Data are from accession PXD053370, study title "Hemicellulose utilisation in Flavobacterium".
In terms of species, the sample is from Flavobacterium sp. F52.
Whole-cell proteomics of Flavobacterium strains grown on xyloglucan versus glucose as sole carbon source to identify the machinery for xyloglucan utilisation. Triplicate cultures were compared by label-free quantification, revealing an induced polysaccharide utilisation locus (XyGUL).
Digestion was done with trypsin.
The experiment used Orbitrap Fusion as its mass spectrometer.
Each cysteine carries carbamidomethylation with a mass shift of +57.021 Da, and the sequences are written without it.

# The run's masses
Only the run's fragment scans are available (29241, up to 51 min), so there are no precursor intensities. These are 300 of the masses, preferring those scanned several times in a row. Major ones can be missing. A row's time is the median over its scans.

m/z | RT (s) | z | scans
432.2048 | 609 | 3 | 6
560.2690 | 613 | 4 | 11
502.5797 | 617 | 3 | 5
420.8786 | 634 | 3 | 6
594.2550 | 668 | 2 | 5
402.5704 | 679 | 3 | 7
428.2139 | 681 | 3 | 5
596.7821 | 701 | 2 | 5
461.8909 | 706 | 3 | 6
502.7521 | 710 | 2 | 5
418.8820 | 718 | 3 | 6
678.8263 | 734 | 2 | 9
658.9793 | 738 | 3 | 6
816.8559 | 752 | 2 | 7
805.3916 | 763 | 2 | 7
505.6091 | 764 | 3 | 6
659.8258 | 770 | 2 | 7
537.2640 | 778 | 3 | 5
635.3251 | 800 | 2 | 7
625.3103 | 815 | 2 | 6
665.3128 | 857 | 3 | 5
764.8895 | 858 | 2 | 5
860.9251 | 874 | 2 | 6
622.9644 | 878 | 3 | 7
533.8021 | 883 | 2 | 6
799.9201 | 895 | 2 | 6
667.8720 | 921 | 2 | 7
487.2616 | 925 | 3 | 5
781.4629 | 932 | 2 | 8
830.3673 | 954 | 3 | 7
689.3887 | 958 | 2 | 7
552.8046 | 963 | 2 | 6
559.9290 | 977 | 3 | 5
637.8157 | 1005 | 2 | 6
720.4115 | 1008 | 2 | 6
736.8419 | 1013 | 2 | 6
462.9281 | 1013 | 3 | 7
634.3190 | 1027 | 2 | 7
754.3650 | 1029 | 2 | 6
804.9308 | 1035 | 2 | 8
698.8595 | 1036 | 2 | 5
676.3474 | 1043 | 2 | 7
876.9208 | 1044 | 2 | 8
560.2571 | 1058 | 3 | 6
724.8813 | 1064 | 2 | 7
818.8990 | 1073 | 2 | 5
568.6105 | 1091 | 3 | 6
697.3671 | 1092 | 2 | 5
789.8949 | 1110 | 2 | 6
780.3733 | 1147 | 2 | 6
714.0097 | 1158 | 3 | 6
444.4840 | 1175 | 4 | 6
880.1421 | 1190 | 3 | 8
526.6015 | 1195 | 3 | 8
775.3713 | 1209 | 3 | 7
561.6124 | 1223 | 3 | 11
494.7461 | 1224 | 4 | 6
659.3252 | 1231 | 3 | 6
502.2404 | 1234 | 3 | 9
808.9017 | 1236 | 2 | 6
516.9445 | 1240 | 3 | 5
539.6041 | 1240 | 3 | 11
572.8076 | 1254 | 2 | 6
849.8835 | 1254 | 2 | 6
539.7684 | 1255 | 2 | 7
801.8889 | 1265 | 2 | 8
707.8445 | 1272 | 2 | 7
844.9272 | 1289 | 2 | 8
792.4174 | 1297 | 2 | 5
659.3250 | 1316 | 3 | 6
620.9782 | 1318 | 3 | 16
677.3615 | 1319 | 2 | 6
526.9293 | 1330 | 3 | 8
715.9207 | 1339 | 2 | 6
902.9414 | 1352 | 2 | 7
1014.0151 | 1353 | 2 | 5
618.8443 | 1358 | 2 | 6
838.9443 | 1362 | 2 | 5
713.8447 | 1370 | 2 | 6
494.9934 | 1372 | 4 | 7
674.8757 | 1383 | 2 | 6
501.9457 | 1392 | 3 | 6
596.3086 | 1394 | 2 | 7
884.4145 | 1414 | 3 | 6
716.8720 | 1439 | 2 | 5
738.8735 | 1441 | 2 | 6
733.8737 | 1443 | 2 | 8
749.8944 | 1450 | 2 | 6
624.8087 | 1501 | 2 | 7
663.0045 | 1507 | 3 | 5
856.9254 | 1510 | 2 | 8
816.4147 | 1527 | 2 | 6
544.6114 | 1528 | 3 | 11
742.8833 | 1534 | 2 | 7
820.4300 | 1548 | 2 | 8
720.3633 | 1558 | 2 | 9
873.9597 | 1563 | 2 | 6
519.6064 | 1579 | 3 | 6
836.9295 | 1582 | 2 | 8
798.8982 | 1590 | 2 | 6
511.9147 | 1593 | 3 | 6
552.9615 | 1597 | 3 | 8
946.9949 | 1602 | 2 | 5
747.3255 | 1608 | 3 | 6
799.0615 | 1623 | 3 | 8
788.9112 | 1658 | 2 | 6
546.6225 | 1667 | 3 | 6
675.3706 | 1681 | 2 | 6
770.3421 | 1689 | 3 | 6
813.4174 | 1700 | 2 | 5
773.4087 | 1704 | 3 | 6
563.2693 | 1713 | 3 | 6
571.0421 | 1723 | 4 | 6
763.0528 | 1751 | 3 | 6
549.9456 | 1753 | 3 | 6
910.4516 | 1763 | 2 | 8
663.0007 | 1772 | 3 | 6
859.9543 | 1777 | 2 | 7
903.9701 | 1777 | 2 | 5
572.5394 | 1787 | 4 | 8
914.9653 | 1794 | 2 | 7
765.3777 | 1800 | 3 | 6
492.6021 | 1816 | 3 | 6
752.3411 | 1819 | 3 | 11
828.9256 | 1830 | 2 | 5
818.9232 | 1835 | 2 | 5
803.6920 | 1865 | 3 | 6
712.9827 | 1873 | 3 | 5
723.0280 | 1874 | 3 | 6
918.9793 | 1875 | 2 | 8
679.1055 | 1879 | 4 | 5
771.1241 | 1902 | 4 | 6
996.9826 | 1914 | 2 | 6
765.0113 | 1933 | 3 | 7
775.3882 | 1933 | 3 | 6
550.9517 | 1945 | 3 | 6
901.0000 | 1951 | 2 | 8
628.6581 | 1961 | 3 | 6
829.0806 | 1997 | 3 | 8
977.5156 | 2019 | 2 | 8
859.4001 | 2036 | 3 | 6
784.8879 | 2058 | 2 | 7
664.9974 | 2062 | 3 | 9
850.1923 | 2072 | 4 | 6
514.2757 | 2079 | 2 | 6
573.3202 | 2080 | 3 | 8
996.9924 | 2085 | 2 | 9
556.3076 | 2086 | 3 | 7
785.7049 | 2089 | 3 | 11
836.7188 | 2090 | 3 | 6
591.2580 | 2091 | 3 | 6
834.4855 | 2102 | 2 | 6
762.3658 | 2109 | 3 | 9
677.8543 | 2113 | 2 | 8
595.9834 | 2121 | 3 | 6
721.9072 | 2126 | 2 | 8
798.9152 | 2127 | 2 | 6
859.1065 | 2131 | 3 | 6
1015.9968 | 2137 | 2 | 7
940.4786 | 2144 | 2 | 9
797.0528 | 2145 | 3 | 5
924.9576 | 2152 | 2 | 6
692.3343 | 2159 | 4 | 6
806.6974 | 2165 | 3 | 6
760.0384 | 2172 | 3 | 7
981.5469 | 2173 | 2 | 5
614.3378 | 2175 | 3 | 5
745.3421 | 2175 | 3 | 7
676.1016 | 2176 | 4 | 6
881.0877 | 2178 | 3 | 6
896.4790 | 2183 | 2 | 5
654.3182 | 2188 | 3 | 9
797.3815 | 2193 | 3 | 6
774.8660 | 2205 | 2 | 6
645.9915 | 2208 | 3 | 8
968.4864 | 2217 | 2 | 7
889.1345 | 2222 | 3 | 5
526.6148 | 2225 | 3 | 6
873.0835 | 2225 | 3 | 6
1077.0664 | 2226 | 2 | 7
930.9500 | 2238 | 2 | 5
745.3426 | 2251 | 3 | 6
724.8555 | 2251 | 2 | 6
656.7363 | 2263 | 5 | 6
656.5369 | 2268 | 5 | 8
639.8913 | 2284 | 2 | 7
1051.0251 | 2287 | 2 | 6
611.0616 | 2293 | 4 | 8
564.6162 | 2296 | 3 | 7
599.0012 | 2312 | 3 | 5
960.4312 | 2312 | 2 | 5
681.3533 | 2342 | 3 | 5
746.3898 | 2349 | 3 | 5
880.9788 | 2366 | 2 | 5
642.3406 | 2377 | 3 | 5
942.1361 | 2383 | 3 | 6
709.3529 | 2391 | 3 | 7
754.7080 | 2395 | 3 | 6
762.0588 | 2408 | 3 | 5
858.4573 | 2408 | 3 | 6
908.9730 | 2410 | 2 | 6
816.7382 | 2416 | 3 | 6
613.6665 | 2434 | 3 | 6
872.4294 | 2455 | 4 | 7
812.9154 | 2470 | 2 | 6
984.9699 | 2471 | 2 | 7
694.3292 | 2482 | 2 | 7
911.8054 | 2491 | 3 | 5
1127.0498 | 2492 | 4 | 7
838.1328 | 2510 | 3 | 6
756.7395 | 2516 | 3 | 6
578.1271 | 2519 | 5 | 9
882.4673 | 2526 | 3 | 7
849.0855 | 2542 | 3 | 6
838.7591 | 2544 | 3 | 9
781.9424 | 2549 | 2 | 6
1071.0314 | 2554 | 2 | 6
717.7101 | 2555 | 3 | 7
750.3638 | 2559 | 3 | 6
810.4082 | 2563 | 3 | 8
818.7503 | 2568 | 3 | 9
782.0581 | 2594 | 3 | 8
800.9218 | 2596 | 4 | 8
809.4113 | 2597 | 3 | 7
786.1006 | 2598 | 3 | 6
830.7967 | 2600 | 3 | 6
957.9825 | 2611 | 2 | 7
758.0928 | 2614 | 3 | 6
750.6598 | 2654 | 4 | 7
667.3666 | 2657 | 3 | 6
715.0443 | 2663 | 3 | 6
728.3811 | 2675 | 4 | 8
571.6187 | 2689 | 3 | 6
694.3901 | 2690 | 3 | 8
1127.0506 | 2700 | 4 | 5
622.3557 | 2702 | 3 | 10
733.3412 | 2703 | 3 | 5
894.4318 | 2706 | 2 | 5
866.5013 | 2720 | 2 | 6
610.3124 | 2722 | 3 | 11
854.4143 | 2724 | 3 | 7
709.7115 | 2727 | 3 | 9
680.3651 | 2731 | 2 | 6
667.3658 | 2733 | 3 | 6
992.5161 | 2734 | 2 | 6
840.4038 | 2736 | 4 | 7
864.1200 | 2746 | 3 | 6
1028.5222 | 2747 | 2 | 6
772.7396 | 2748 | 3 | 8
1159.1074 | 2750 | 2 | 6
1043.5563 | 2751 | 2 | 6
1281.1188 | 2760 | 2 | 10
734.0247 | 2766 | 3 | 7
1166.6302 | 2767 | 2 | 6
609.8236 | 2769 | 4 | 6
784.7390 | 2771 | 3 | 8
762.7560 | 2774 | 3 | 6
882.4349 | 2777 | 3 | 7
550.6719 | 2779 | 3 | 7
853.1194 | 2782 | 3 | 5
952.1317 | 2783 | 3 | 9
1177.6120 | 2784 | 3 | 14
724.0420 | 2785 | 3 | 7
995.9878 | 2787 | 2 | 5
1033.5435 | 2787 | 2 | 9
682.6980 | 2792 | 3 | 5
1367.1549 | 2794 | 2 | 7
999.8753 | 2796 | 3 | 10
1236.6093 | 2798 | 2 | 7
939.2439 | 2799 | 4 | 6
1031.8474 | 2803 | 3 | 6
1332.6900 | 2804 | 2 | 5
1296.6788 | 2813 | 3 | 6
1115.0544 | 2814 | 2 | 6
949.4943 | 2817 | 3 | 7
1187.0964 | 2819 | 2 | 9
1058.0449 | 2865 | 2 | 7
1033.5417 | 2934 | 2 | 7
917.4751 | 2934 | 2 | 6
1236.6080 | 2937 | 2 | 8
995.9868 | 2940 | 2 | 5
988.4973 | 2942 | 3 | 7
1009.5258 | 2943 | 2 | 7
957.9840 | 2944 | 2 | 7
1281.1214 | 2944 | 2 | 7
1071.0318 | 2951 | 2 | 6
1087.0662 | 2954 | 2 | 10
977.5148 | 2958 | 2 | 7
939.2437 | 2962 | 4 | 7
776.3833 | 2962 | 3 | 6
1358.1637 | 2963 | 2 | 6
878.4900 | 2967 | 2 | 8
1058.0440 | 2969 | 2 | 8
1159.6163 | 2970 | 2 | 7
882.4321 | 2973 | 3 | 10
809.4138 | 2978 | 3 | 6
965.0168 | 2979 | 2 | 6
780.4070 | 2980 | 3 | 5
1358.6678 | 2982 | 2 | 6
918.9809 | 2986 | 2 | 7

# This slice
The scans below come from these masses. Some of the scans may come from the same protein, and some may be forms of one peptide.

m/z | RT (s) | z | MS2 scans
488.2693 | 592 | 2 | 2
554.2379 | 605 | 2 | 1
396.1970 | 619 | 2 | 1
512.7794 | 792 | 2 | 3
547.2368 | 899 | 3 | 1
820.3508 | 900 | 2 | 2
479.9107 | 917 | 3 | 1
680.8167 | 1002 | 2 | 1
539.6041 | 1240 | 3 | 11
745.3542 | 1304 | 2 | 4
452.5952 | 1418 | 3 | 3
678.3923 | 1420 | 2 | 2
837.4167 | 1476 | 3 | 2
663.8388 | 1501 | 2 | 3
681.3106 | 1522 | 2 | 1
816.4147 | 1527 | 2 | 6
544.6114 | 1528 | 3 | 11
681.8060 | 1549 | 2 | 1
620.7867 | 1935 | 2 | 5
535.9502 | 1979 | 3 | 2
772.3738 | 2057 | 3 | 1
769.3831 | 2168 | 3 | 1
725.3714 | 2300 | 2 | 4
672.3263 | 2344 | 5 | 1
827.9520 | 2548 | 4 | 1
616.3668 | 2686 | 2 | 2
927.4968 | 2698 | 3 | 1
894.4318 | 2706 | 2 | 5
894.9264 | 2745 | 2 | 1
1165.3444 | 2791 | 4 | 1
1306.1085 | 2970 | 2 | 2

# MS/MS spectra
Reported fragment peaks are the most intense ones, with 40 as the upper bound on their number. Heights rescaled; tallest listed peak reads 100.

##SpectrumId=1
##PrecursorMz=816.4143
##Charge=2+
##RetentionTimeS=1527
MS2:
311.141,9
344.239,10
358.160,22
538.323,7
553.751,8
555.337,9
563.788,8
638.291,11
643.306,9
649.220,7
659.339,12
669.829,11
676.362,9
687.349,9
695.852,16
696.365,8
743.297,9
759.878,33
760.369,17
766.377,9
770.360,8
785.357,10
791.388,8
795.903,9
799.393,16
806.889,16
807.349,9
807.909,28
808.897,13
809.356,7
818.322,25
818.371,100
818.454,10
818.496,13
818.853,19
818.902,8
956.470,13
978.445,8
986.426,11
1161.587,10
Peak assignments: 358.160 [b3], 659.339 [y5-NH3], 669.829 [b11-H2O 2+], 676.362 [y5], 759.878 [y12 2+], 791.388 [y6], 807.909 [p-NH3 2+], 956.470 [b8], 1161.587 [y9]
Hits:
1. IEDLQNKDLTWEK, probability 0.90
Source protein: a variant or close relative of TonB-dependent receptor, plug (NU08_2201, A0A444VYC0, Flavobacterium anhuiense)

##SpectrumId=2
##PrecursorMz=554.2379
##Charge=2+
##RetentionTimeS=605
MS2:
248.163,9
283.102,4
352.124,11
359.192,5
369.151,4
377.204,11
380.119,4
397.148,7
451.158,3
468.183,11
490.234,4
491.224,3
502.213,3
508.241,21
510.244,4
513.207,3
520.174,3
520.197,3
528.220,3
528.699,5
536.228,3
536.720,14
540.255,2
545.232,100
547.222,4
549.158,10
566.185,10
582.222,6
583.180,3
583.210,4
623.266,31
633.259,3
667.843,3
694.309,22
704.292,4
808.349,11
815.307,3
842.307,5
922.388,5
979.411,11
Peak assignments: 248.163 [y2], 283.102 [b3-NH3], 359.192 [y3-H2O], 377.204 [y3], 397.148 [b4-NH3], 468.183 [b5-NH3], 490.234 [y4-H2O], 491.224 [y4-NH3], 508.241 [y4], 545.232 [p-H2O 2+], 582.222 [b6-H2O], 583.210 [b6-NH3], 623.266 [y5], 694.309 [y6], 808.349 [y7], 842.307 [b8-H2O], 922.388 [y8], 979.411 [y9]
Hits:
1. QGNNADMETK, probability 0.99
Source protein: TonB-dependent receptor, plug (NU08_2201, A0A444VYC0, Flavobacterium anhuiense)

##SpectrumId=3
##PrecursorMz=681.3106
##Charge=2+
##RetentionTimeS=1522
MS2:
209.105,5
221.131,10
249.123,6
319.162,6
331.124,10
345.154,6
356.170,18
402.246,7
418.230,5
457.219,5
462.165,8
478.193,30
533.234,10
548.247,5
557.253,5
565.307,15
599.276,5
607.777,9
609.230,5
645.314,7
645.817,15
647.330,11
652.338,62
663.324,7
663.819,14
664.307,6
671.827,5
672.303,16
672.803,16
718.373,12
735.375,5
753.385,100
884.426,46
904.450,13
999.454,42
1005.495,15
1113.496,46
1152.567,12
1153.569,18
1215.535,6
Peak assignments: 221.131 [a2], 249.123 [b2], 331.124 [int(TND)], 345.154 [b3-H2O], 402.246 [y3], 462.165 [int(TNDM)], 478.193 [b4], 548.247 [y9-H2O 2+], 557.253 [y9 2+], 565.307 [y4], 607.777 [y10 2+], 609.230 [b5], 652.338 [y5], 672.303 [p-H2O 2+], 672.803 [p-NH3 2+], 735.375 [y6-H2O], 753.385 [y6], 884.426 [y7], 999.454 [y8], 1113.496 [y9]
Hits:
1. FTNDMTSYNLR, probability 0.50
2. FTNDMTSYNIR, probability 0.50
The I/L forms fit the peaks equally well.
Source protein: TonB-dependent receptor, plug (NU08_2201, A0A444VYC0, Flavobacterium anhuiense)
Probable second peptide in the scan: AHFTWATQVGDK [z=2] - 319.162 [y3], 356.170 [b3], 418.230 [y4], 457.219 [b4], 647.330 [y6], 718.373 [y7], 904.450 [y8], 1005.495 [y9], 1152.567 [y10]

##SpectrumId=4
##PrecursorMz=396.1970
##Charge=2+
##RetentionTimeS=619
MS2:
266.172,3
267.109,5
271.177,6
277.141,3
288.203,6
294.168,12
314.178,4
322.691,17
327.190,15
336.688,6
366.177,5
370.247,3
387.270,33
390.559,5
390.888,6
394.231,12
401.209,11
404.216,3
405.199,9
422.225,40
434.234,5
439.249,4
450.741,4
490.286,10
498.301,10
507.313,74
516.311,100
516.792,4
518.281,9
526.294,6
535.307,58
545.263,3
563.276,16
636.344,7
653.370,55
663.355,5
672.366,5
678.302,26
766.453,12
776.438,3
Peak assignments: 434.234 [y4], 545.263 [y5-H2O], 563.276 [y5], 678.302 [y6]
Hits:
1. LDETASR, probability 0.85
2. anything else, probability 0.15
Probable second peptide in the scan: RHQLHEVIR [z=3] - 288.203 [y2], 294.168 [b2], 387.270 [y3], 422.225 [b3], 516.311 [y4], 535.307 [b4], 653.370 [y5], 672.366 [b5], 766.453 [y6]

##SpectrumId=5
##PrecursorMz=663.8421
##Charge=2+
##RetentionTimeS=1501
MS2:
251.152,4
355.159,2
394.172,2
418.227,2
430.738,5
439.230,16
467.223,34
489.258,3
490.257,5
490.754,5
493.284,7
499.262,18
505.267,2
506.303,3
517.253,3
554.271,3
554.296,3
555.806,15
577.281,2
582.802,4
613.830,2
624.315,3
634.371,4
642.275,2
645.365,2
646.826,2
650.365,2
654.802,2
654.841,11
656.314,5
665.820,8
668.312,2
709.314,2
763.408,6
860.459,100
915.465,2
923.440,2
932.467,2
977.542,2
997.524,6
Peak assignments: 251.152 [int(IH)], 355.159 [int(PEGA)], 430.738 [y8 2+], 439.230 [a4], 467.223 [b4], 490.257 [y9-H2O 2+], 490.754 [y9-NH3 2+], 499.262 [y9 2+], 506.303 [y4], 555.806 [y10 2+], 634.371 [y6], 654.841 [p-H2O 2+], 763.408 [y7], 860.459 [y8], 997.524 [y9]
Hits:
1. TDIHPEGAIFAR, probability 0.85
2. TDLHPEGAIFAR, probability 0.15
The I/L forms fit the peaks equally well.
Source protein: Acetylornithine deacetylase/Succinyl-diaminopimelate desuccinylase (BB050_01256, A0A1G5B7J1, Flavobacterium anhuiense)

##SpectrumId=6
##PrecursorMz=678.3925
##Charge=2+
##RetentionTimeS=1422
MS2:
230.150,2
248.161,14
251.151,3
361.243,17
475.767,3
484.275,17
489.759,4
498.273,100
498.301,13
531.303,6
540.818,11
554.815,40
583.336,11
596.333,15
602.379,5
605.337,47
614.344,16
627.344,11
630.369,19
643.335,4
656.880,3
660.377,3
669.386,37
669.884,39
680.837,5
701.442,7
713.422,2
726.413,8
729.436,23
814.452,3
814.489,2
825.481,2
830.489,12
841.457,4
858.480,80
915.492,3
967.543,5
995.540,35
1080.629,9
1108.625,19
Peak assignments: 230.150 [y2-H2O], 248.161 [y2], 251.151 [int(HI)], 361.243 [y3], 489.759 [b8-NH3 2+], 498.273 [b8 2+], 498.301 [y4], 531.303 [b4], 554.815 [b9 2+], 596.333 [b10-H2O 2+], 602.379 [a5], 605.337 [b10 2+], 627.344 [y5], 630.369 [b5], 669.386 [p-H2O 2+], 669.884 [p-NH3 2+], 701.442 [a6], 726.413 [y6], 729.436 [b6], 825.481 [y7], 830.489 [a7], 841.457 [b7-NH3], 858.480 [b7], 967.543 [a8], 995.540 [b8], 1080.629 [a9], 1108.625 [b9]
Hits:
1. RFNLVVEHITK, probability 0.99

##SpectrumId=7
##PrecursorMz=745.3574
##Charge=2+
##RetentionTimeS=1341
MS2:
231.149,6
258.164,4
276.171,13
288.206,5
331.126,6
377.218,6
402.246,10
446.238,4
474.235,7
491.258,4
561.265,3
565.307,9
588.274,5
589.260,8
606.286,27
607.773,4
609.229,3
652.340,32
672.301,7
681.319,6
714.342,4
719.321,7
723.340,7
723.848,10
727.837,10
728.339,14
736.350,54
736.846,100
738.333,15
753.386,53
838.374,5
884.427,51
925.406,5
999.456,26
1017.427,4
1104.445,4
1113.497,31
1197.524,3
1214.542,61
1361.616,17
Peak assignments: 276.171 [b2], 288.206 [y2], 331.126 [int(TND)], 377.218 [b3], 402.246 [y3], 474.235 [b4-NH3], 491.258 [b4], 565.307 [y4], 588.274 [b5-H2O], 589.260 [b5-NH3], 606.286 [b5], 607.773 [y10 2+], 652.340 [y5], 672.301 [y11-H2O 2+], 719.321 [b6-H2O], 736.350 [p-H2O 2+], 736.846 [p-NH3 2+], 753.386 [y6], 838.374 [b7], 884.427 [y7], 925.406 [b8], 999.456 [y8], 1113.497 [y9], 1197.524 [y10-NH3], 1214.542 [y10], 1361.616 [y11]
Hits:
1. KFTNDMTSYNLR, probability 0.50
2. KFTNDMTSYNIR, probability 0.50
The I/L forms fit the peaks equally well.
Source protein: TonB-dependent receptor, plug (NU08_2201, A0A444VYC0, Flavobacterium anhuiense)

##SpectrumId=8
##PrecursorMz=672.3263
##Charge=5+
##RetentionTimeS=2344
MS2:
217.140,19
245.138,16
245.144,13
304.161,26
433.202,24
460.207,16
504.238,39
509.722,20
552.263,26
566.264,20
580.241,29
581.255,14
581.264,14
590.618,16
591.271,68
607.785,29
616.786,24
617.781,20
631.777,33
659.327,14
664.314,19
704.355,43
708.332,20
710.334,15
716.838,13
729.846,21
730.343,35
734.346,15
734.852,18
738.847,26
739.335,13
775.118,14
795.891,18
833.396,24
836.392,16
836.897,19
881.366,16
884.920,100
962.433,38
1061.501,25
Peak assignments: 217.140 [a2], 304.161 [y2], 433.202 [y3], 504.238 [y4], 580.241 [int(PGFYD)], 591.271 [y5], 631.777 [b11 2+], 704.355 [y6], 708.332 [int(PGFYDK)], 729.846 [b13-H2O 2+], 730.343 [b13-H2O 2+ isotope], 734.346 [y12 2+], 734.852 [y12 2+ isotope], 738.847 [b13 2+], 833.396 [y7], 836.392 [y14 2+], 836.897 [y14 2+ isotope], 884.920 [y15 2+], 962.433 [y8], 1061.501 [y9]
Hits:
1. MIASLHDENNHITIPGFYDKVEELSAEER, probability 0.90
Source protein: Acetylornithine deacetylase/Succinyl-diaminopimelate desuccinylase (BB050_01256, A0A1G5B7J1, Flavobacterium anhuiense)

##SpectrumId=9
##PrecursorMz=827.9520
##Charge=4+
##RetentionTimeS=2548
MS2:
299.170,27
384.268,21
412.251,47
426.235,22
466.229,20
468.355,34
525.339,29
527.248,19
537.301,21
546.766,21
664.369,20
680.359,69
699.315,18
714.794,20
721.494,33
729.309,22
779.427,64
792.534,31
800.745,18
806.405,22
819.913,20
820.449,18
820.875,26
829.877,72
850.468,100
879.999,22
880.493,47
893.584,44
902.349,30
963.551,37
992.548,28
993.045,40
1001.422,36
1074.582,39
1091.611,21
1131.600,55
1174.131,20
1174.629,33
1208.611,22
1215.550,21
Peak assignments: 426.235 [int(PVGAT)], 468.355 [b4], 537.301 [y10-H2O 2+], 680.359 [y6], 721.494 [b7], 779.427 [y7], 792.534 [b8], 820.449 [b22 3+], 850.468 [y8], 879.999 [b16 2+], 893.584 [b9], 963.551 [y9], 992.548 [b18 2+], 993.045 [b18 2+ isotope], 1074.582 [y10-NH3], 1091.611 [y10], 1208.611 [y21 2+]
Hits:
1. KIILPVGATPTDYNKFPQYAQIAVFDIASK, probability 0.90

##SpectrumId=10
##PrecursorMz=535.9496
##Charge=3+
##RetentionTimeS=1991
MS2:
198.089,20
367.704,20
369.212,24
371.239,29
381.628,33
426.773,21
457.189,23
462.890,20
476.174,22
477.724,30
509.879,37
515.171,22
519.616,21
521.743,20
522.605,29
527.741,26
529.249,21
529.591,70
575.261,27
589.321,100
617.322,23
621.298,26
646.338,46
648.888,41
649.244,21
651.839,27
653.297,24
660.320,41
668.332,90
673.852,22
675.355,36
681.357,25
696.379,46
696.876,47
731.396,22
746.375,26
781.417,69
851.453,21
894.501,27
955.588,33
Peak assignments: 198.089 [b3-H2O], 589.321 [y9 2+], 646.338 [y10 2+], 668.332 [y5], 731.396 [y12 2+], 781.417 [y6], 894.501 [y7]
Hits:
1. GSAVNPWLIYSDKR, probability 0.90
Source protein: TonB-dependent receptor, plug (NU08_2201, A0A444VYC0, Flavobacterium anhuiense)

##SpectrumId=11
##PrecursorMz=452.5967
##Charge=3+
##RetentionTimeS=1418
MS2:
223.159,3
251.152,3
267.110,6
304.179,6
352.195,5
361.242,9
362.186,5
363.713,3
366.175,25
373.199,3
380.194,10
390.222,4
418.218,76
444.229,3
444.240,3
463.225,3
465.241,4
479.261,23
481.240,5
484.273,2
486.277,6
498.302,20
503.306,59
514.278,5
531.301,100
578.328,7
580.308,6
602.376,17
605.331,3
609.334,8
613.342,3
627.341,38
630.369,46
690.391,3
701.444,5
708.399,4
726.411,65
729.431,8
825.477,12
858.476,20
Same neutral mass as scan 6, in a different charge state and at about the same time. Shared peaks include scan 6's b6, b7, b10 2+, y3, y4, y5, y6 and y7.
Peak assignments: 267.110 [int(EH)], 304.179 [b2], 352.195 [int(HIT)], 361.242 [y3], 363.713 [y6 2+], 366.175 [int(VEH)], 380.194 [int(EHI)], 390.222 [a3], 418.218 [b3], 465.241 [int(VVEH)], 479.261 [int(VEHI)], 481.240 [int(EHIT)], 498.302 [y4], 503.306 [a4], 514.278 [b4-NH3], 531.301 [b4], 602.376 [a5], 605.331 [b10 2+], 609.334 [y5-H2O], 613.342 [b5-NH3], 627.341 [y5], 630.369 [b5], 701.444 [a6], 708.399 [y6-H2O], 726.411 [y6], 729.431 [b6], 825.477 [y7], 858.476 [b7]
Hits:
1. RFNLVVEHITK, probability 0.99

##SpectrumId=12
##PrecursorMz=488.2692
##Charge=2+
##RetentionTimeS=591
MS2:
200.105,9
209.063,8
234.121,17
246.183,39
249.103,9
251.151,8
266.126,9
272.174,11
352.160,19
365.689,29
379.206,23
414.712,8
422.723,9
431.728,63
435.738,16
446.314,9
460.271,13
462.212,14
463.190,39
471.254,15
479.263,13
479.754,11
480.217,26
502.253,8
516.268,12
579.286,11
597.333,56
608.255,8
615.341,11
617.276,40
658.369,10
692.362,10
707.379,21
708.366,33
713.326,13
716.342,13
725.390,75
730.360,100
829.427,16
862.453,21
Peak assignments: 246.183 [y2], 251.151 [b2], 266.126 [int(HQ)], 352.160 [int(HVD)], 365.689 [b6 2+], 379.206 [b3], 422.723 [y7-H2O 2+], 431.728 [y7 2+], 460.271 [y4], 479.263 [p-H2O 2+], 479.754 [p-NH3 2+], 480.217 [int(QHVD)], 502.253 [int(HQHV)], 516.268 [b4], 597.333 [y5], 615.341 [b5], 707.379 [y6-H2O], 708.366 [y6-NH3], 713.326 [b6-NH3], 725.390 [y6], 730.360 [b6], 829.427 [b7], 862.453 [y7]
Hits:
1. LHQHVDVK, probability 0.99
Source protein: S1 motif domain-containing protein (SAMN02927916_0890, A0ABY0LB81, Flavobacterium anhuiense)

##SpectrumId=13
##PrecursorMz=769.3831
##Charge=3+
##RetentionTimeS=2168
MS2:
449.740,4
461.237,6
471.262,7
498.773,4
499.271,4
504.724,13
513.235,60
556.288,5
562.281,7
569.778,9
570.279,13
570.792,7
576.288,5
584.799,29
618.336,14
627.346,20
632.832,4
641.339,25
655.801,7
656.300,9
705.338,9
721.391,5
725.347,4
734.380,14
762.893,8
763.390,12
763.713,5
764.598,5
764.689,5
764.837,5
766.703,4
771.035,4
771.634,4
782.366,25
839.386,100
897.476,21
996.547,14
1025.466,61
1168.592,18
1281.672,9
Peak assignments: 461.237 [y5], 471.262 [b4], 498.773 [b9 2+], 499.271 [b9 2+ isotope], 504.724 [y10-NH3 2+], 513.235 [y10 2+], 556.288 [b10 2+], 562.281 [y6], 569.778 [y11 2+], 570.279 [y11 2+ isotope], 576.288 [b11-NH3 2+], 584.799 [b11 2+], 632.832 [b12-NH3 2+], 641.339 [b12 2+], 655.801 [y13 2+], 656.300 [y13 2+ isotope], 705.338 [y14 2+], 725.347 [y7], 734.380 [b13 2+], 762.893 [b14 2+], 763.390 [b14 2+ isotope], 763.713 [p-NH3 3+], 782.366 [y8], 839.386 [y9], 897.476 [b8], 996.547 [b9], 1025.466 [y10], 1168.592 [b11], 1281.672 [b12]
Hits:
1. NSIRPTLDVN[Deamidated]GIWGGYTGEGAK, probability 0.98
Source protein: Acetylornithine deacetylase/Succinyl-diaminopimelate desuccinylase (BB050_01256, A0A1G5B7J1, Flavobacterium anhuiense)

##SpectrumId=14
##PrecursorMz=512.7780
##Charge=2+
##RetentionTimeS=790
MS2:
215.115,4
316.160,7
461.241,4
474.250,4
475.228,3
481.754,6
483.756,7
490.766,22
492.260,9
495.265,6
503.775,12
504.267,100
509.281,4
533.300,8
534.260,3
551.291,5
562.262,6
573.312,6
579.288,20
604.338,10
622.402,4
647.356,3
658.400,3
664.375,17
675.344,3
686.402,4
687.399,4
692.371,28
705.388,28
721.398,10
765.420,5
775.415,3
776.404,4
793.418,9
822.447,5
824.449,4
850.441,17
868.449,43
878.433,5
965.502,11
Peak assignments: 215.115 [y2-NH3], 316.160 [y3-NH3], 474.250 [b4-H2O], 475.228 [b4-NH3], 492.260 [b4], 503.775 [p-H2O 2+], 504.267 [p-NH3 2+], 533.300 [y5], 551.291 [a5], 562.262 [b5-NH3], 579.288 [b5], 604.338 [y6], 664.375 [a6], 675.344 [b6-NH3], 692.371 [b6], 705.388 [y7], 765.420 [a7], 775.415 [b7-H2O], 793.418 [b7], 822.447 [a8], 850.441 [b8], 868.449 [y8]
Hits:
1. RYTASLTGR, probability 0.99
Source protein: TonB-dependent receptor, plug (NU08_2201, A0A444VYC0, Flavobacterium anhuiense)

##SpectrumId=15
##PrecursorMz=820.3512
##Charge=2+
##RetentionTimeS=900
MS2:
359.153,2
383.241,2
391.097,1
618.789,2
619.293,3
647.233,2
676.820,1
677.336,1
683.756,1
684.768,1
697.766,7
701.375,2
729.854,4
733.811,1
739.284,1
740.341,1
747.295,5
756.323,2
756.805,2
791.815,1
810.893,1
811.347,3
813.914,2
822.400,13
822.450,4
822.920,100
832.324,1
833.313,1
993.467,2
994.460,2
Peak assignments: 383.241 [y3], 618.789 [y10 2+], 647.233 [b6], 677.336 [y5], 697.766 [b12 2+], 747.295 [b13 2+], 756.323 [y12 2+], 811.347 [p-H2O 2+], 832.324 [b8], 993.467 [y8]
Hits:
1. GACDDKGQMYMHVK, probability 0.99
Source protein: Acetylornithine deacetylase/Succinyl-diaminopimelate desuccinylase (BB050_01256, A0A1G5B7J1, Flavobacterium anhuiense)

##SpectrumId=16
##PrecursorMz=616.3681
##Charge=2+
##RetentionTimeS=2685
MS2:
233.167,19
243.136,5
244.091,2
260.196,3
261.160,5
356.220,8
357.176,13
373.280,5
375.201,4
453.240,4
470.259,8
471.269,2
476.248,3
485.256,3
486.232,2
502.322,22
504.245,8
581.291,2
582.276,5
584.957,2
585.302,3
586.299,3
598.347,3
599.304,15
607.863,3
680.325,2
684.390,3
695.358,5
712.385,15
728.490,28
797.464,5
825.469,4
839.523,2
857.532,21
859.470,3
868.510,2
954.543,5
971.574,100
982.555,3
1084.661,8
Peak assignments: 233.167 [a2], 243.136 [int(EL)], 244.091 [int(NE)], 260.196 [y2], 261.160 [b2], 356.220 [int(ELI)], 357.176 [int(INE)], 373.280 [y3], 375.201 [b3], 470.259 [int(INEL)], 476.248 [a4], 485.256 [int(ELIE)], 486.232 [b4-H2O], 502.322 [y4], 504.245 [b4], 728.490 [y6], 839.523 [y7-H2O], 857.532 [y7], 971.574 [y8], 1084.661 [y9]
Hits:
1. FINELIELLK, probability 0.99
Source protein: Acetylornithine deacetylase/Succinyl-diaminopimelate desuccinylase (BB050_01256, A0A1G5B7J1, Flavobacterium anhuiense)

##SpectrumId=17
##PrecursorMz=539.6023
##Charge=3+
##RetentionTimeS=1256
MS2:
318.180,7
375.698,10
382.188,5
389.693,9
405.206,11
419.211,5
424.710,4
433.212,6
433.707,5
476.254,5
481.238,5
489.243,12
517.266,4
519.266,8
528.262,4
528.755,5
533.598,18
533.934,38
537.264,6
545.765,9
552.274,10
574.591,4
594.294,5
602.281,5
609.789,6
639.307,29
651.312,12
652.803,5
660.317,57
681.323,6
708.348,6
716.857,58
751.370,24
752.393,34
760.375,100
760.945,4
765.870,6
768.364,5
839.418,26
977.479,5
Peak assignments: 389.693 [b7 2+], 405.206 [y5], 433.212 [b8 2+], 481.238 [b9-NH3 2+], 533.598 [p-H2O 3+], 545.765 [y11 2+], 552.274 [y6], 609.789 [y12 2+], 639.307 [y7], 651.312 [y13-H2O 2+], 660.317 [y13 2+], 708.348 [y14-NH3 2+], 716.857 [y14 2+], 751.370 [y15-H2O 2+], 752.393 [y8], 760.375 [y15 2+], 839.418 [y9]
Hits:
1. PSITQNHSLSFSGGGK, probability 0.99
Source protein: TonB-dependent receptor, plug (NU08_2201, A0A444VYC0, Flavobacterium anhuiense)

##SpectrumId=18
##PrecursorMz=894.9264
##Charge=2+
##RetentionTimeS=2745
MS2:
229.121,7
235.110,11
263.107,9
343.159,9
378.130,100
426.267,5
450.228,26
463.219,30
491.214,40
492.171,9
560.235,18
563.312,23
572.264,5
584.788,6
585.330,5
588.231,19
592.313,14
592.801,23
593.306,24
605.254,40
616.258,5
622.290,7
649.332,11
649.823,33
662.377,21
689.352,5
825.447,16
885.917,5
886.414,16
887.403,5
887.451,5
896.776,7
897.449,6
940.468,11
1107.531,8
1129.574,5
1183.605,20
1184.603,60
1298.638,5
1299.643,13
Peak assignments: 235.110 [a2], 263.107 [b2], 343.159 [int(DIN)], 378.130 [b3], 450.228 [y4], 463.219 [a4], 491.214 [b4], 563.312 [y5], 588.231 [b5-NH3], 592.801 [y10 2+], 593.306 [y10 2+ isotope], 605.254 [b5], 622.290 [int(PFN[Deamidated]YV)], 649.823 [y11 2+], 662.377 [y6], 825.447 [y7], 885.917 [p-H2O 2+], 886.414 [p-NH3 2+], 940.468 [y8], 1184.603 [y10], 1298.638 [y11]
Hits:
1. DFDINPFN[Deamidated]YVLSTSR, probability 0.99
Source protein: a variant or close relative of TonB-dependent receptor, plug (NU08_2201, A0A444VYC0, Flavobacterium anhuiense)

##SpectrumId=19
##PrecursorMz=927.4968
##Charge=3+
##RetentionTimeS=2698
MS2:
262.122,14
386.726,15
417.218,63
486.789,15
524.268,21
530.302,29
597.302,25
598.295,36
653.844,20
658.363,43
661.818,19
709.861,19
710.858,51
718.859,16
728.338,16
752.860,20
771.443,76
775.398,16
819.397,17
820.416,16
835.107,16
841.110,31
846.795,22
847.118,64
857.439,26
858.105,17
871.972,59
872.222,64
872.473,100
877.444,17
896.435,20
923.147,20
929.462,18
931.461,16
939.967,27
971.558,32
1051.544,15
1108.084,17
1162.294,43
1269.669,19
Peak assignments: 417.218 [y3], 530.302 [y4], 597.302 [b10 2+], 658.363 [y5], 661.818 [b11 2+], 771.443 [y6], 939.967 [b16-H2O 2+], 971.558 [y8], 1269.669 [y21 2+]
Hits:
1. EIPNLIFDHNEILNFSLLQLQNR, probability 0.90

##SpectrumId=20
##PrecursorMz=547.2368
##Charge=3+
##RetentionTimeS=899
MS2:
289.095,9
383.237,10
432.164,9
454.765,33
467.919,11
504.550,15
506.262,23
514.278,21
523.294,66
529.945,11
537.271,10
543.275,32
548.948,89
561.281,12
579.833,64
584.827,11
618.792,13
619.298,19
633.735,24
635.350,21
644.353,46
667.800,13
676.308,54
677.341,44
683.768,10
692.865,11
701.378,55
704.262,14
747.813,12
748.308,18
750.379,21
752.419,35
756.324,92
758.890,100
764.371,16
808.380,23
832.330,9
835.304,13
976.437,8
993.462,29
Same neutral mass as scan 15, in a different charge state and at about the same time. Recurring here: that scan's b8, y3, y5, y8, y10 2+ and y12 2+.
Peak assignments: 289.095 [b3], 383.237 [y3], 504.550 [y12 3+], 514.278 [y4], 561.281 [y9 2+], 618.792 [y10 2+], 619.298 [y10 2+ isotope], 667.800 [y11-NH3 2+], 676.308 [y11 2+], 677.341 [y5], 704.262 [b7], 747.813 [y12-NH3 2+], 748.308 [y12-NH3 2+ isotope], 756.324 [y12 2+], 808.380 [y6], 832.330 [b8], 976.437 [y8-NH3], 993.462 [y8]
Hits:
1. GACDDKGQMYMHVK, probability 0.99
Source protein: Acetylornithine deacetylase/Succinyl-diaminopimelate desuccinylase (BB050_01256, A0A1G5B7J1, Flavobacterium anhuiense)

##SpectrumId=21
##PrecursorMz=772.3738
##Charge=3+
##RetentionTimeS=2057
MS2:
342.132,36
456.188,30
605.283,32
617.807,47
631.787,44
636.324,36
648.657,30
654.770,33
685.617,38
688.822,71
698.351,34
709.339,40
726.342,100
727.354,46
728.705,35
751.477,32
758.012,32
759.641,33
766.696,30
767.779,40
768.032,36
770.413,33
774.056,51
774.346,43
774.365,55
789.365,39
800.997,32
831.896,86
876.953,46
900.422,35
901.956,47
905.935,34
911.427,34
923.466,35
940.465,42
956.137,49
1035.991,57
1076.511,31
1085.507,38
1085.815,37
Peak assignments: 631.787 [b11 2+], 726.342 [y6], 766.696 [p-NH3 3+], 774.365 [y13 2+], 831.896 [y14 2+], 900.422 [y15 2+], 923.466 [y8-NH3], 940.465 [y8], 1035.991 [y18 2+], 1076.511 [b19-NH3 2+]
Hits:
1. MIASLHDENNHITIPGFYDK, probability 0.90
Source protein: Acetylornithine deacetylase/Succinyl-diaminopimelate desuccinylase (BB050_01256, A0A1G5B7J1, Flavobacterium anhuiense)

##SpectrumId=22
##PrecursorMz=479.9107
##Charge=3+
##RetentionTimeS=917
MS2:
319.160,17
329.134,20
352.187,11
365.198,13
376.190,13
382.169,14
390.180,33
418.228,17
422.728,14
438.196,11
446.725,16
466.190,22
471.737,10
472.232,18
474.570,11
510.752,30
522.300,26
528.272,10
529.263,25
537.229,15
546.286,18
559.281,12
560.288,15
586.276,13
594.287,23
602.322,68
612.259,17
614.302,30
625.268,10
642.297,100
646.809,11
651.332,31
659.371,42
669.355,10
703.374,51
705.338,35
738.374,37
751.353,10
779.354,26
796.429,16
Peak assignments: 319.160 [y3], 390.180 [b6 2+], 418.228 [y4], 446.725 [b7 2+], 471.737 [y8-NH3 2+], 510.752 [b8 2+], 528.272 [y5-H2O], 529.263 [y5-NH3], 546.286 [y5], 560.288 [b9 2+], 594.287 [y10 2+], 614.302 [a5], 625.268 [b5-NH3], 642.297 [b5], 659.371 [y6], 779.354 [b6], 796.429 [y7]
Hits:
1. HLNNYHIQVGDK, probability 0.99

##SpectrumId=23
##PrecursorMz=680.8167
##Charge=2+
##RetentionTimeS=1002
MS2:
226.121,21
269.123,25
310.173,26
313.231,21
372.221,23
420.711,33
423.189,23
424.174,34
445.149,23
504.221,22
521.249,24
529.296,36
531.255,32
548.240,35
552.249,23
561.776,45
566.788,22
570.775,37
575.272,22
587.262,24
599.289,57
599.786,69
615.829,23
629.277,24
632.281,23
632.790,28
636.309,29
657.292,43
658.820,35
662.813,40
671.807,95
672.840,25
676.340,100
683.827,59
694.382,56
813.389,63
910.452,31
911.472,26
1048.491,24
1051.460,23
Peak assignments: 310.173 [y2], 570.775 [y9 2+], 599.289 [y10 2+], 599.786 [y10 2+ isotope], 671.807 [p-H2O 2+], 694.382 [y5], 910.452 [y7], 1051.460 [b9]
Hits:
1. YGTETDIRDYK, probability 0.90

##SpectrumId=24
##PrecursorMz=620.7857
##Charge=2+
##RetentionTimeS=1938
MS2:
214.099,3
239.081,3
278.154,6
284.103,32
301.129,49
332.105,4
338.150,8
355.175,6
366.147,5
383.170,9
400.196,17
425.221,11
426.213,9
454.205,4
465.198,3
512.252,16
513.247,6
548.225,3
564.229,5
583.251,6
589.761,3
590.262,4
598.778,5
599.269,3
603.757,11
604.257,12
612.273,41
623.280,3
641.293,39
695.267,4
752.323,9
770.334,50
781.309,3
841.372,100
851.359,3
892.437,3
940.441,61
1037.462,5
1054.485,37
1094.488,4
Peak assignments: 278.154 [y2], 284.103 [b2-NH3], 301.129 [b2], 366.147 [int(SFM)], 383.170 [b3-NH3], 400.196 [b3], 425.221 [y3], 454.205 [b4-NH3], 512.252 [y4], 583.251 [b5-NH3], 612.273 [p-NH3 2+], 623.280 [y5-H2O], 641.293 [y5], 752.323 [y6-H2O], 770.334 [y6], 841.372 [y7], 940.441 [y8], 1037.462 [y9-NH3], 1054.485 [y9]
Hits:
1. WNVAEESFMK, probability 0.99
Source protein: TonB-dependent receptor, plug (NU08_2201, A0A444VYC0, Flavobacterium anhuiense)

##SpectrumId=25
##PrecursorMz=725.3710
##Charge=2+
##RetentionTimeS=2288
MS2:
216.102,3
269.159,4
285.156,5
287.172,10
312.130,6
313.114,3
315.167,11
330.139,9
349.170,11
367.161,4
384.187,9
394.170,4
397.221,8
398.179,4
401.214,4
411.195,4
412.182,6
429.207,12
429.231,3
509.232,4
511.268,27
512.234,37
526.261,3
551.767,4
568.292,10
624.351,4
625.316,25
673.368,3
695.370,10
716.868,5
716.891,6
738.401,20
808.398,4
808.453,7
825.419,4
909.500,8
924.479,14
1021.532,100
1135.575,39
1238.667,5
Compared with scan 10, the neutral mass is about 156.10 Da lighter. Shifted by that mass, divided by the ion's charge: scan 10's y5 to 512.234 (y4 here), y6 to 625.316 (y5 here), y7 to 738.401 (y6 here), y9 2+ to 511.268 (y8 2+ here), y10 2+ to 568.292 (y9 2+ here).
Peak assignments: 285.156 [int(AVN)], 287.172 [a4], 315.167 [b4], 349.170 [y3], 397.221 [int(PWL)], 398.179 [int(NPW)], 401.214 [a5], 411.195 [b5-H2O], 412.182 [b5-NH3], 429.207 [b5], 509.232 [b6-NH3], 511.268 [y8 2+], 512.234 [y4], 526.261 [b6], 568.292 [y9 2+], 625.316 [y5], 673.368 [int(PWLIY)], 738.401 [y6], 808.398 [b8-NH3], 825.419 [b8], 924.479 [y7], 1021.532 [y8], 1135.575 [y9]
Hits:
1. GSAVNPWLIYSDK, probability 0.99
Source protein: TonB-dependent receptor, plug (NU08_2201, A0A444VYC0, Flavobacterium anhuiense)

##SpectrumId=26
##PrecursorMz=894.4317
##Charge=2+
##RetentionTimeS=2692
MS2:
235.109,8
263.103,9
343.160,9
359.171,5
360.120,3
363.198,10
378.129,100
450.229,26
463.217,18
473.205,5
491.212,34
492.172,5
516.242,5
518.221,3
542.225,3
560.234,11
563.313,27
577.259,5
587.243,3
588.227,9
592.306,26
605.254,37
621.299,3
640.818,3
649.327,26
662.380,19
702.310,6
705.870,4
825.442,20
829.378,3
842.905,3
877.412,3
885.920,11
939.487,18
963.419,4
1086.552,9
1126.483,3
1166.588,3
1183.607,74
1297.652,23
Relative to scan 18, the neutral mass is about 0.99 Da lighter. Shared peaks include that scan's b2, b3, b4, b5, y4, y5, y6 and y7. Shifted by that mass, divided by the ion's charge: scan 18's y8 to 939.487, y10 to 1183.607, y10 2+ to 592.306, y11 to 1297.652, y11 2+ to 649.327.
Peak assignments: 235.109 [a2], 263.103 [b2], 343.160 [int(DIN)], 359.171 [int(NPF)], 360.120 [b3-H2O], 363.198 [y3], 378.129 [b3], 450.229 [y4], 463.217 [a4], 473.205 [b4-H2O], 491.212 [b4], 563.313 [y5], 577.259 [a5], 587.243 [b5-H2O], 588.227 [b5-NH3], 592.306 [y10 2+], 605.254 [b5], 621.299 [int(PFNYV)], 640.818 [y11-NH3 2+], 649.327 [y11 2+], 662.380 [y6], 702.310 [b6], 705.870 [y12 2+], 825.442 [y7], 885.920 [p-NH3 2+], 939.487 [y8], 963.419 [b8], 1086.552 [y9], 1126.483 [b9], 1166.588 [y10-NH3], 1183.607 [y10], 1297.652 [y11]
Hits:
1. DFDINPFNYVLSTSR, probability 0.99
Source protein: a variant or close relative of TonB-dependent receptor, plug (NU08_2201, A0A444VYC0, Flavobacterium anhuiense)

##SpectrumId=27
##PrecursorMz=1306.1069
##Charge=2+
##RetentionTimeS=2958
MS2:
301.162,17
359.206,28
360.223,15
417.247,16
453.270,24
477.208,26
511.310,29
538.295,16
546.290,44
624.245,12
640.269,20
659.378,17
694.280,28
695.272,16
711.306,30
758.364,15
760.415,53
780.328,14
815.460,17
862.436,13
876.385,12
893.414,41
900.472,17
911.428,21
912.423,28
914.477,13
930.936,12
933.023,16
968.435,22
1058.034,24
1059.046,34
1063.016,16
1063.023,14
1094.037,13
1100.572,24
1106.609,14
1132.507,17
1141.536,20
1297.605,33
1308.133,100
Peak assignments: 360.223 [y3], 477.208 [b4], 546.290 [y5], 640.269 [b5], 659.378 [y6], 694.280 [b6-NH3], 711.306 [b6], 760.415 [y7], 780.328 [b7-H2O], 893.414 [b8-H2O], 911.428 [b8], 968.435 [b9], 1100.572 [y10]
Hits:
1. NNTFYASLGYYTDPGWTIADNVK selected as M+1, probability 0.90

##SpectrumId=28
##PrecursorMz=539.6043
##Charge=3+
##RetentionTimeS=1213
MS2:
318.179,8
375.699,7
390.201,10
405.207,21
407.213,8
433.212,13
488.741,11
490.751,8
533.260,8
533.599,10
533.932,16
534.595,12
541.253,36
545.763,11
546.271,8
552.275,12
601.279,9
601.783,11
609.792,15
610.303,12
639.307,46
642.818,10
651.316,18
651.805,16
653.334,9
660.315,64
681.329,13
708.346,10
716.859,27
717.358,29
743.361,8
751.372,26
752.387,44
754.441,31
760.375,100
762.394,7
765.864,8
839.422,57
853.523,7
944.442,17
Same precursor as scan 17. Recurring here: that scan's y7, y8, y9, y11 2+, y12 2+, y13 2+, y14 2+ and y15 2+.
Peak assignments: 318.179 [y4], 405.207 [y5], 433.212 [b8 2+], 488.741 [y10 2+], 533.260 [b10 2+], 533.599 [p-H2O 3+], 533.932 [p-NH3 3+], 545.763 [y11 2+], 552.275 [y6], 601.279 [y12-NH3 2+], 601.783 [y12-NH3 2+ isotope], 609.792 [y12 2+], 639.307 [y7], 651.316 [y13-H2O 2+], 651.805 [y13-NH3 2+], 660.315 [y13 2+], 708.346 [y14-NH3 2+], 716.859 [y14 2+], 717.358 [y14 2+ isotope], 751.372 [y15-H2O 2+], 752.387 [y8], 760.375 [y15 2+], 839.422 [y9]
Hits:
1. PSITQNHSLSFSGGGK, probability 0.99
Source protein: TonB-dependent receptor, plug (NU08_2201, A0A444VYC0, Flavobacterium anhuiense)

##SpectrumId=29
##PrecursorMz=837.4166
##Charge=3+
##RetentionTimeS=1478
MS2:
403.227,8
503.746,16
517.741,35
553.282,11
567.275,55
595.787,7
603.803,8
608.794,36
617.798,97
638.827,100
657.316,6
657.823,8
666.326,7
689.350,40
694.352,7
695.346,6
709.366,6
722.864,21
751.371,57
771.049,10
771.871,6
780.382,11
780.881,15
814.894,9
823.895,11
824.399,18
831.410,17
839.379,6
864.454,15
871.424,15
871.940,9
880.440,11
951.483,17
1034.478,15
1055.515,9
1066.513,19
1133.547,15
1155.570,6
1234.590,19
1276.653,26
Peak assignments: 403.227 [y4], 517.741 [b10 2+], 567.275 [b11 2+], 608.794 [b12-H2O 2+], 617.798 [b12 2+], 638.827 [y12 2+], 657.316 [b13-H2O 2+], 657.823 [b13-H2O 2+ isotope], 666.326 [b13 2+], 689.350 [y13 2+], 694.352 [y6], 722.864 [b14 2+], 751.371 [y7], 771.871 [b15-NH3 2+], 780.382 [b15 2+], 780.881 [b15 2+ isotope], 814.894 [b16-H2O 2+], 823.895 [b16 2+], 824.399 [b16 2+ isotope], 831.410 [p-H2O 3+], 864.454 [y8], 871.424 [b9], 880.440 [b17 2+], 951.483 [y9], 1034.478 [b10], 1066.513 [y10], 1133.547 [b11], 1155.570 [y22 2+], 1234.590 [b12], 1276.653 [y12]
Hits:
1. VTPHHGGQGYVTPIDSIGYQAANK, probability 0.99
Source protein: Acetylornithine deacetylase/Succinyl-diaminopimelate desuccinylase (BB050_01256, A0A1G5B7J1, Flavobacterium anhuiense)

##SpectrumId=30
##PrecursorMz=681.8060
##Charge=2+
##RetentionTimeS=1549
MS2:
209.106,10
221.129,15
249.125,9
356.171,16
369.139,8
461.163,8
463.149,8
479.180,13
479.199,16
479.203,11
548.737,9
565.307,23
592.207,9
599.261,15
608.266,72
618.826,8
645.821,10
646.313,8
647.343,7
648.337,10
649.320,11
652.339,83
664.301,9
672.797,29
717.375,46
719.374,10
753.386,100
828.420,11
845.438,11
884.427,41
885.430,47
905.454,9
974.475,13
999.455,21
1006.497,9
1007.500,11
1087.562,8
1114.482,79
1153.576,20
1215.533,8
Peak assignments: 221.129 [a2], 249.125 [b2], 461.163 [b4-H2O], 463.149 [int(TN[Deamidated]DM)], 479.180 [b4], 548.737 [y9-H2O 2+], 565.307 [y4], 592.207 [b5-H2O], 599.261 [y10-H2O 2+], 608.266 [y10 2+], 652.339 [y5], 672.797 [p-H2O 2+], 753.386 [y6], 884.427 [y7], 999.455 [y8], 1114.482 [y9], 1215.533 [y10]
Hits:
1. FTN[Deamidated]DMTSYNIR, probability 0.85
2. FTN[Deamidated]DMTSYNLR, probability 0.15
The I/L forms fit the peaks equally well.
Source protein: TonB-dependent receptor, plug (NU08_2201, A0A444VYC0, Flavobacterium anhuiense)

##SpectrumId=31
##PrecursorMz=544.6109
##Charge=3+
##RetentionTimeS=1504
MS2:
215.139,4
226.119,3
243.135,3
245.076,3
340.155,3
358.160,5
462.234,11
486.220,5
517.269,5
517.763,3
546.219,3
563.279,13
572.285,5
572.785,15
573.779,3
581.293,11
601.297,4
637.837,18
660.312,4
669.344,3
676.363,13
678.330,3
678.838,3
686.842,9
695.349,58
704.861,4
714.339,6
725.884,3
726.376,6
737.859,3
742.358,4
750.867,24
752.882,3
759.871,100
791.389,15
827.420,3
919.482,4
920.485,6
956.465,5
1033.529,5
The same neutral mass as scan 1, at another charge and at about the same time. Shared peaks include scan 1's b3, b8, y5, y6 and y12 2+.
Peak assignments: 215.139 [a2], 243.135 [b2], 245.076 [int(ED)], 358.160 [b3], 462.234 [y3], 486.220 [int(EDLQ)], 517.269 [y8 2+], 563.279 [y4], 572.285 [y9-H2O 2+], 572.785 [y9-NH3 2+], 581.293 [y9 2+], 637.837 [y10 2+], 676.363 [y5], 678.838 [b11 2+], 686.842 [y11-NH3 2+], 695.349 [y11 2+], 750.867 [y12-H2O 2+], 759.871 [y12 2+], 791.389 [y6], 919.482 [y7], 956.465 [b8], 1033.529 [y8]
Hits:
1. IEDLQNKDLTWEK, probability 0.99
Source protein: a variant or close relative of TonB-dependent receptor, plug (NU08_2201, A0A444VYC0, Flavobacterium anhuiense)

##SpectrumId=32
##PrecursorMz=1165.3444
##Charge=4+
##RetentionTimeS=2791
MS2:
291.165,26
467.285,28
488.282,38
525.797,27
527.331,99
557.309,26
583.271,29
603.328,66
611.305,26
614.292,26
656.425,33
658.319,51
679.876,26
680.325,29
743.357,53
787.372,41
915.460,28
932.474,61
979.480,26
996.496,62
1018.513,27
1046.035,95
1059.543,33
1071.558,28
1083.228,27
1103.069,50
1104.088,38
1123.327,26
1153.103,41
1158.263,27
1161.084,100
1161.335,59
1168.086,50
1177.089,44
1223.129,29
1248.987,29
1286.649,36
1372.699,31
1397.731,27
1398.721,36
Peak assignments: no assignments
Hits: unknown

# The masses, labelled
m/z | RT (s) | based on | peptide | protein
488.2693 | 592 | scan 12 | LHQHVDVK | S1 motif domain-containing protein (A0ABY0LB81)
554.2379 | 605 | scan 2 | QGNNADMETK | TonB-dependent receptor, plug (A0A444VYC0)
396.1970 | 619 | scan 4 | LDETASR | -
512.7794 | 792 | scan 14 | RYTASLTGR | TonB-dependent receptor, plug (A0A444VYC0)
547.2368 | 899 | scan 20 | GACDDKGQMYMHVK | Acetylornithine deacetylase/Succinyl-diaminopimelate desuccinylase (A0A1G5B7J1)
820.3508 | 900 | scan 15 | GACDDKGQMYMHVK | Acetylornithine deacetylase/Succinyl-diaminopimelate desuccinylase (A0A1G5B7J1)
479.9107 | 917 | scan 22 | HLNNYHIQVGDK | -
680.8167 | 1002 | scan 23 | YGTETDIRDYK | -
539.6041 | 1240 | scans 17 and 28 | PSITQNHSLSFSGGGK | TonB-dependent receptor, plug (A0A444VYC0)
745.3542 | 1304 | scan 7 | KFTNDMTSYNLR (I or L uncertain) | TonB-dependent receptor, plug (A0A444VYC0)
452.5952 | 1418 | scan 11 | RFNLVVEHITK | -
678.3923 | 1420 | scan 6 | RFNLVVEHITK | -
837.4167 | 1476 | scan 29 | VTPHHGGQGYVTPIDSIGYQAANK | Acetylornithine deacetylase/Succinyl-diaminopimelate desuccinylase (A0A1G5B7J1)
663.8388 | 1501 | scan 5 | TDIHPEGAIFAR | Acetylornithine deacetylase/Succinyl-diaminopimelate desuccinylase (A0A1G5B7J1)
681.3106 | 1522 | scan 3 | FTNDMTSYNLR (I or L uncertain) | TonB-dependent receptor, plug (A0A444VYC0)
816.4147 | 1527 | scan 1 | IEDLQNKDLTWEK | a variant or close relative of TonB-dependent receptor, plug (A0A444VYC0)
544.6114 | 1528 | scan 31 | IEDLQNKDLTWEK | a variant or close relative of TonB-dependent receptor, plug (A0A444VYC0)
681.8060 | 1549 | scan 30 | FTN[Deamidated]DMTSYNIR | TonB-dependent receptor, plug (A0A444VYC0)
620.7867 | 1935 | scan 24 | WNVAEESFMK | TonB-dependent receptor, plug (A0A444VYC0)
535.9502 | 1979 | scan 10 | GSAVNPWLIYSDKR | TonB-dependent receptor, plug (A0A444VYC0)
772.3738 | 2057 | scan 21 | MIASLHDENNHITIPGFYDK | Acetylornithine deacetylase/Succinyl-diaminopimelate desuccinylase (A0A1G5B7J1)
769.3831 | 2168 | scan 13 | NSIRPTLDVN[Deamidated]GIWGGYTGEGAK | Acetylornithine deacetylase/Succinyl-diaminopimelate desuccinylase (A0A1G5B7J1)
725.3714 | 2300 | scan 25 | GSAVNPWLIYSDK | TonB-dependent receptor, plug (A0A444VYC0)
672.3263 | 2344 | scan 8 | MIASLHDENNHITIPGFYDKVEELSAEER | Acetylornithine deacetylase/Succinyl-diaminopimelate desuccinylase (A0A1G5B7J1)
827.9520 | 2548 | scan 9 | KIILPVGATPTDYNKFPQYAQIAVFDIASK | -
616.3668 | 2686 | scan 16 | FINELIELLK | Acetylornithine deacetylase/Succinyl-diaminopimelate desuccinylase (A0A1G5B7J1)
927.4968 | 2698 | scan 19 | EIPNLIFDHNEILNFSLLQLQNR | -
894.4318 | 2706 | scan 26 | DFDINPFNYVLSTSR | a variant or close relative of TonB-dependent receptor, plug (A0A444VYC0)
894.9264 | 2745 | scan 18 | DFDINPFN[Deamidated]YVLSTSR | a variant or close relative of TonB-dependent receptor, plug (A0A444VYC0)
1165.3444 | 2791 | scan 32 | unknown | -
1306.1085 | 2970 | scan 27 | NNTFYASLGYYTDPGWTIADNVK selected as M+1 | -

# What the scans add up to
- Scans 1, 2, 3, 7, 10, 14, 17, 18, 24, 25, 26, 28, 30 and 31: 11 peptides of TonB-dependent receptor, plug (NU08_2201, A0A444VYC0, Flavobacterium anhuiense) or of its close relatives.
- Scans 5, 8, 13, 15, 16, 20, 21 and 29: 7 peptides of Acetylornithine deacetylase/Succinyl-diaminopimelate desuccinylase (BB050_01256, A0A1G5B7J1, Flavobacterium anhuiense). These scans cover residues 15-24, 110-135, 236-264, 298-319 and 363-386 of its 462 residues.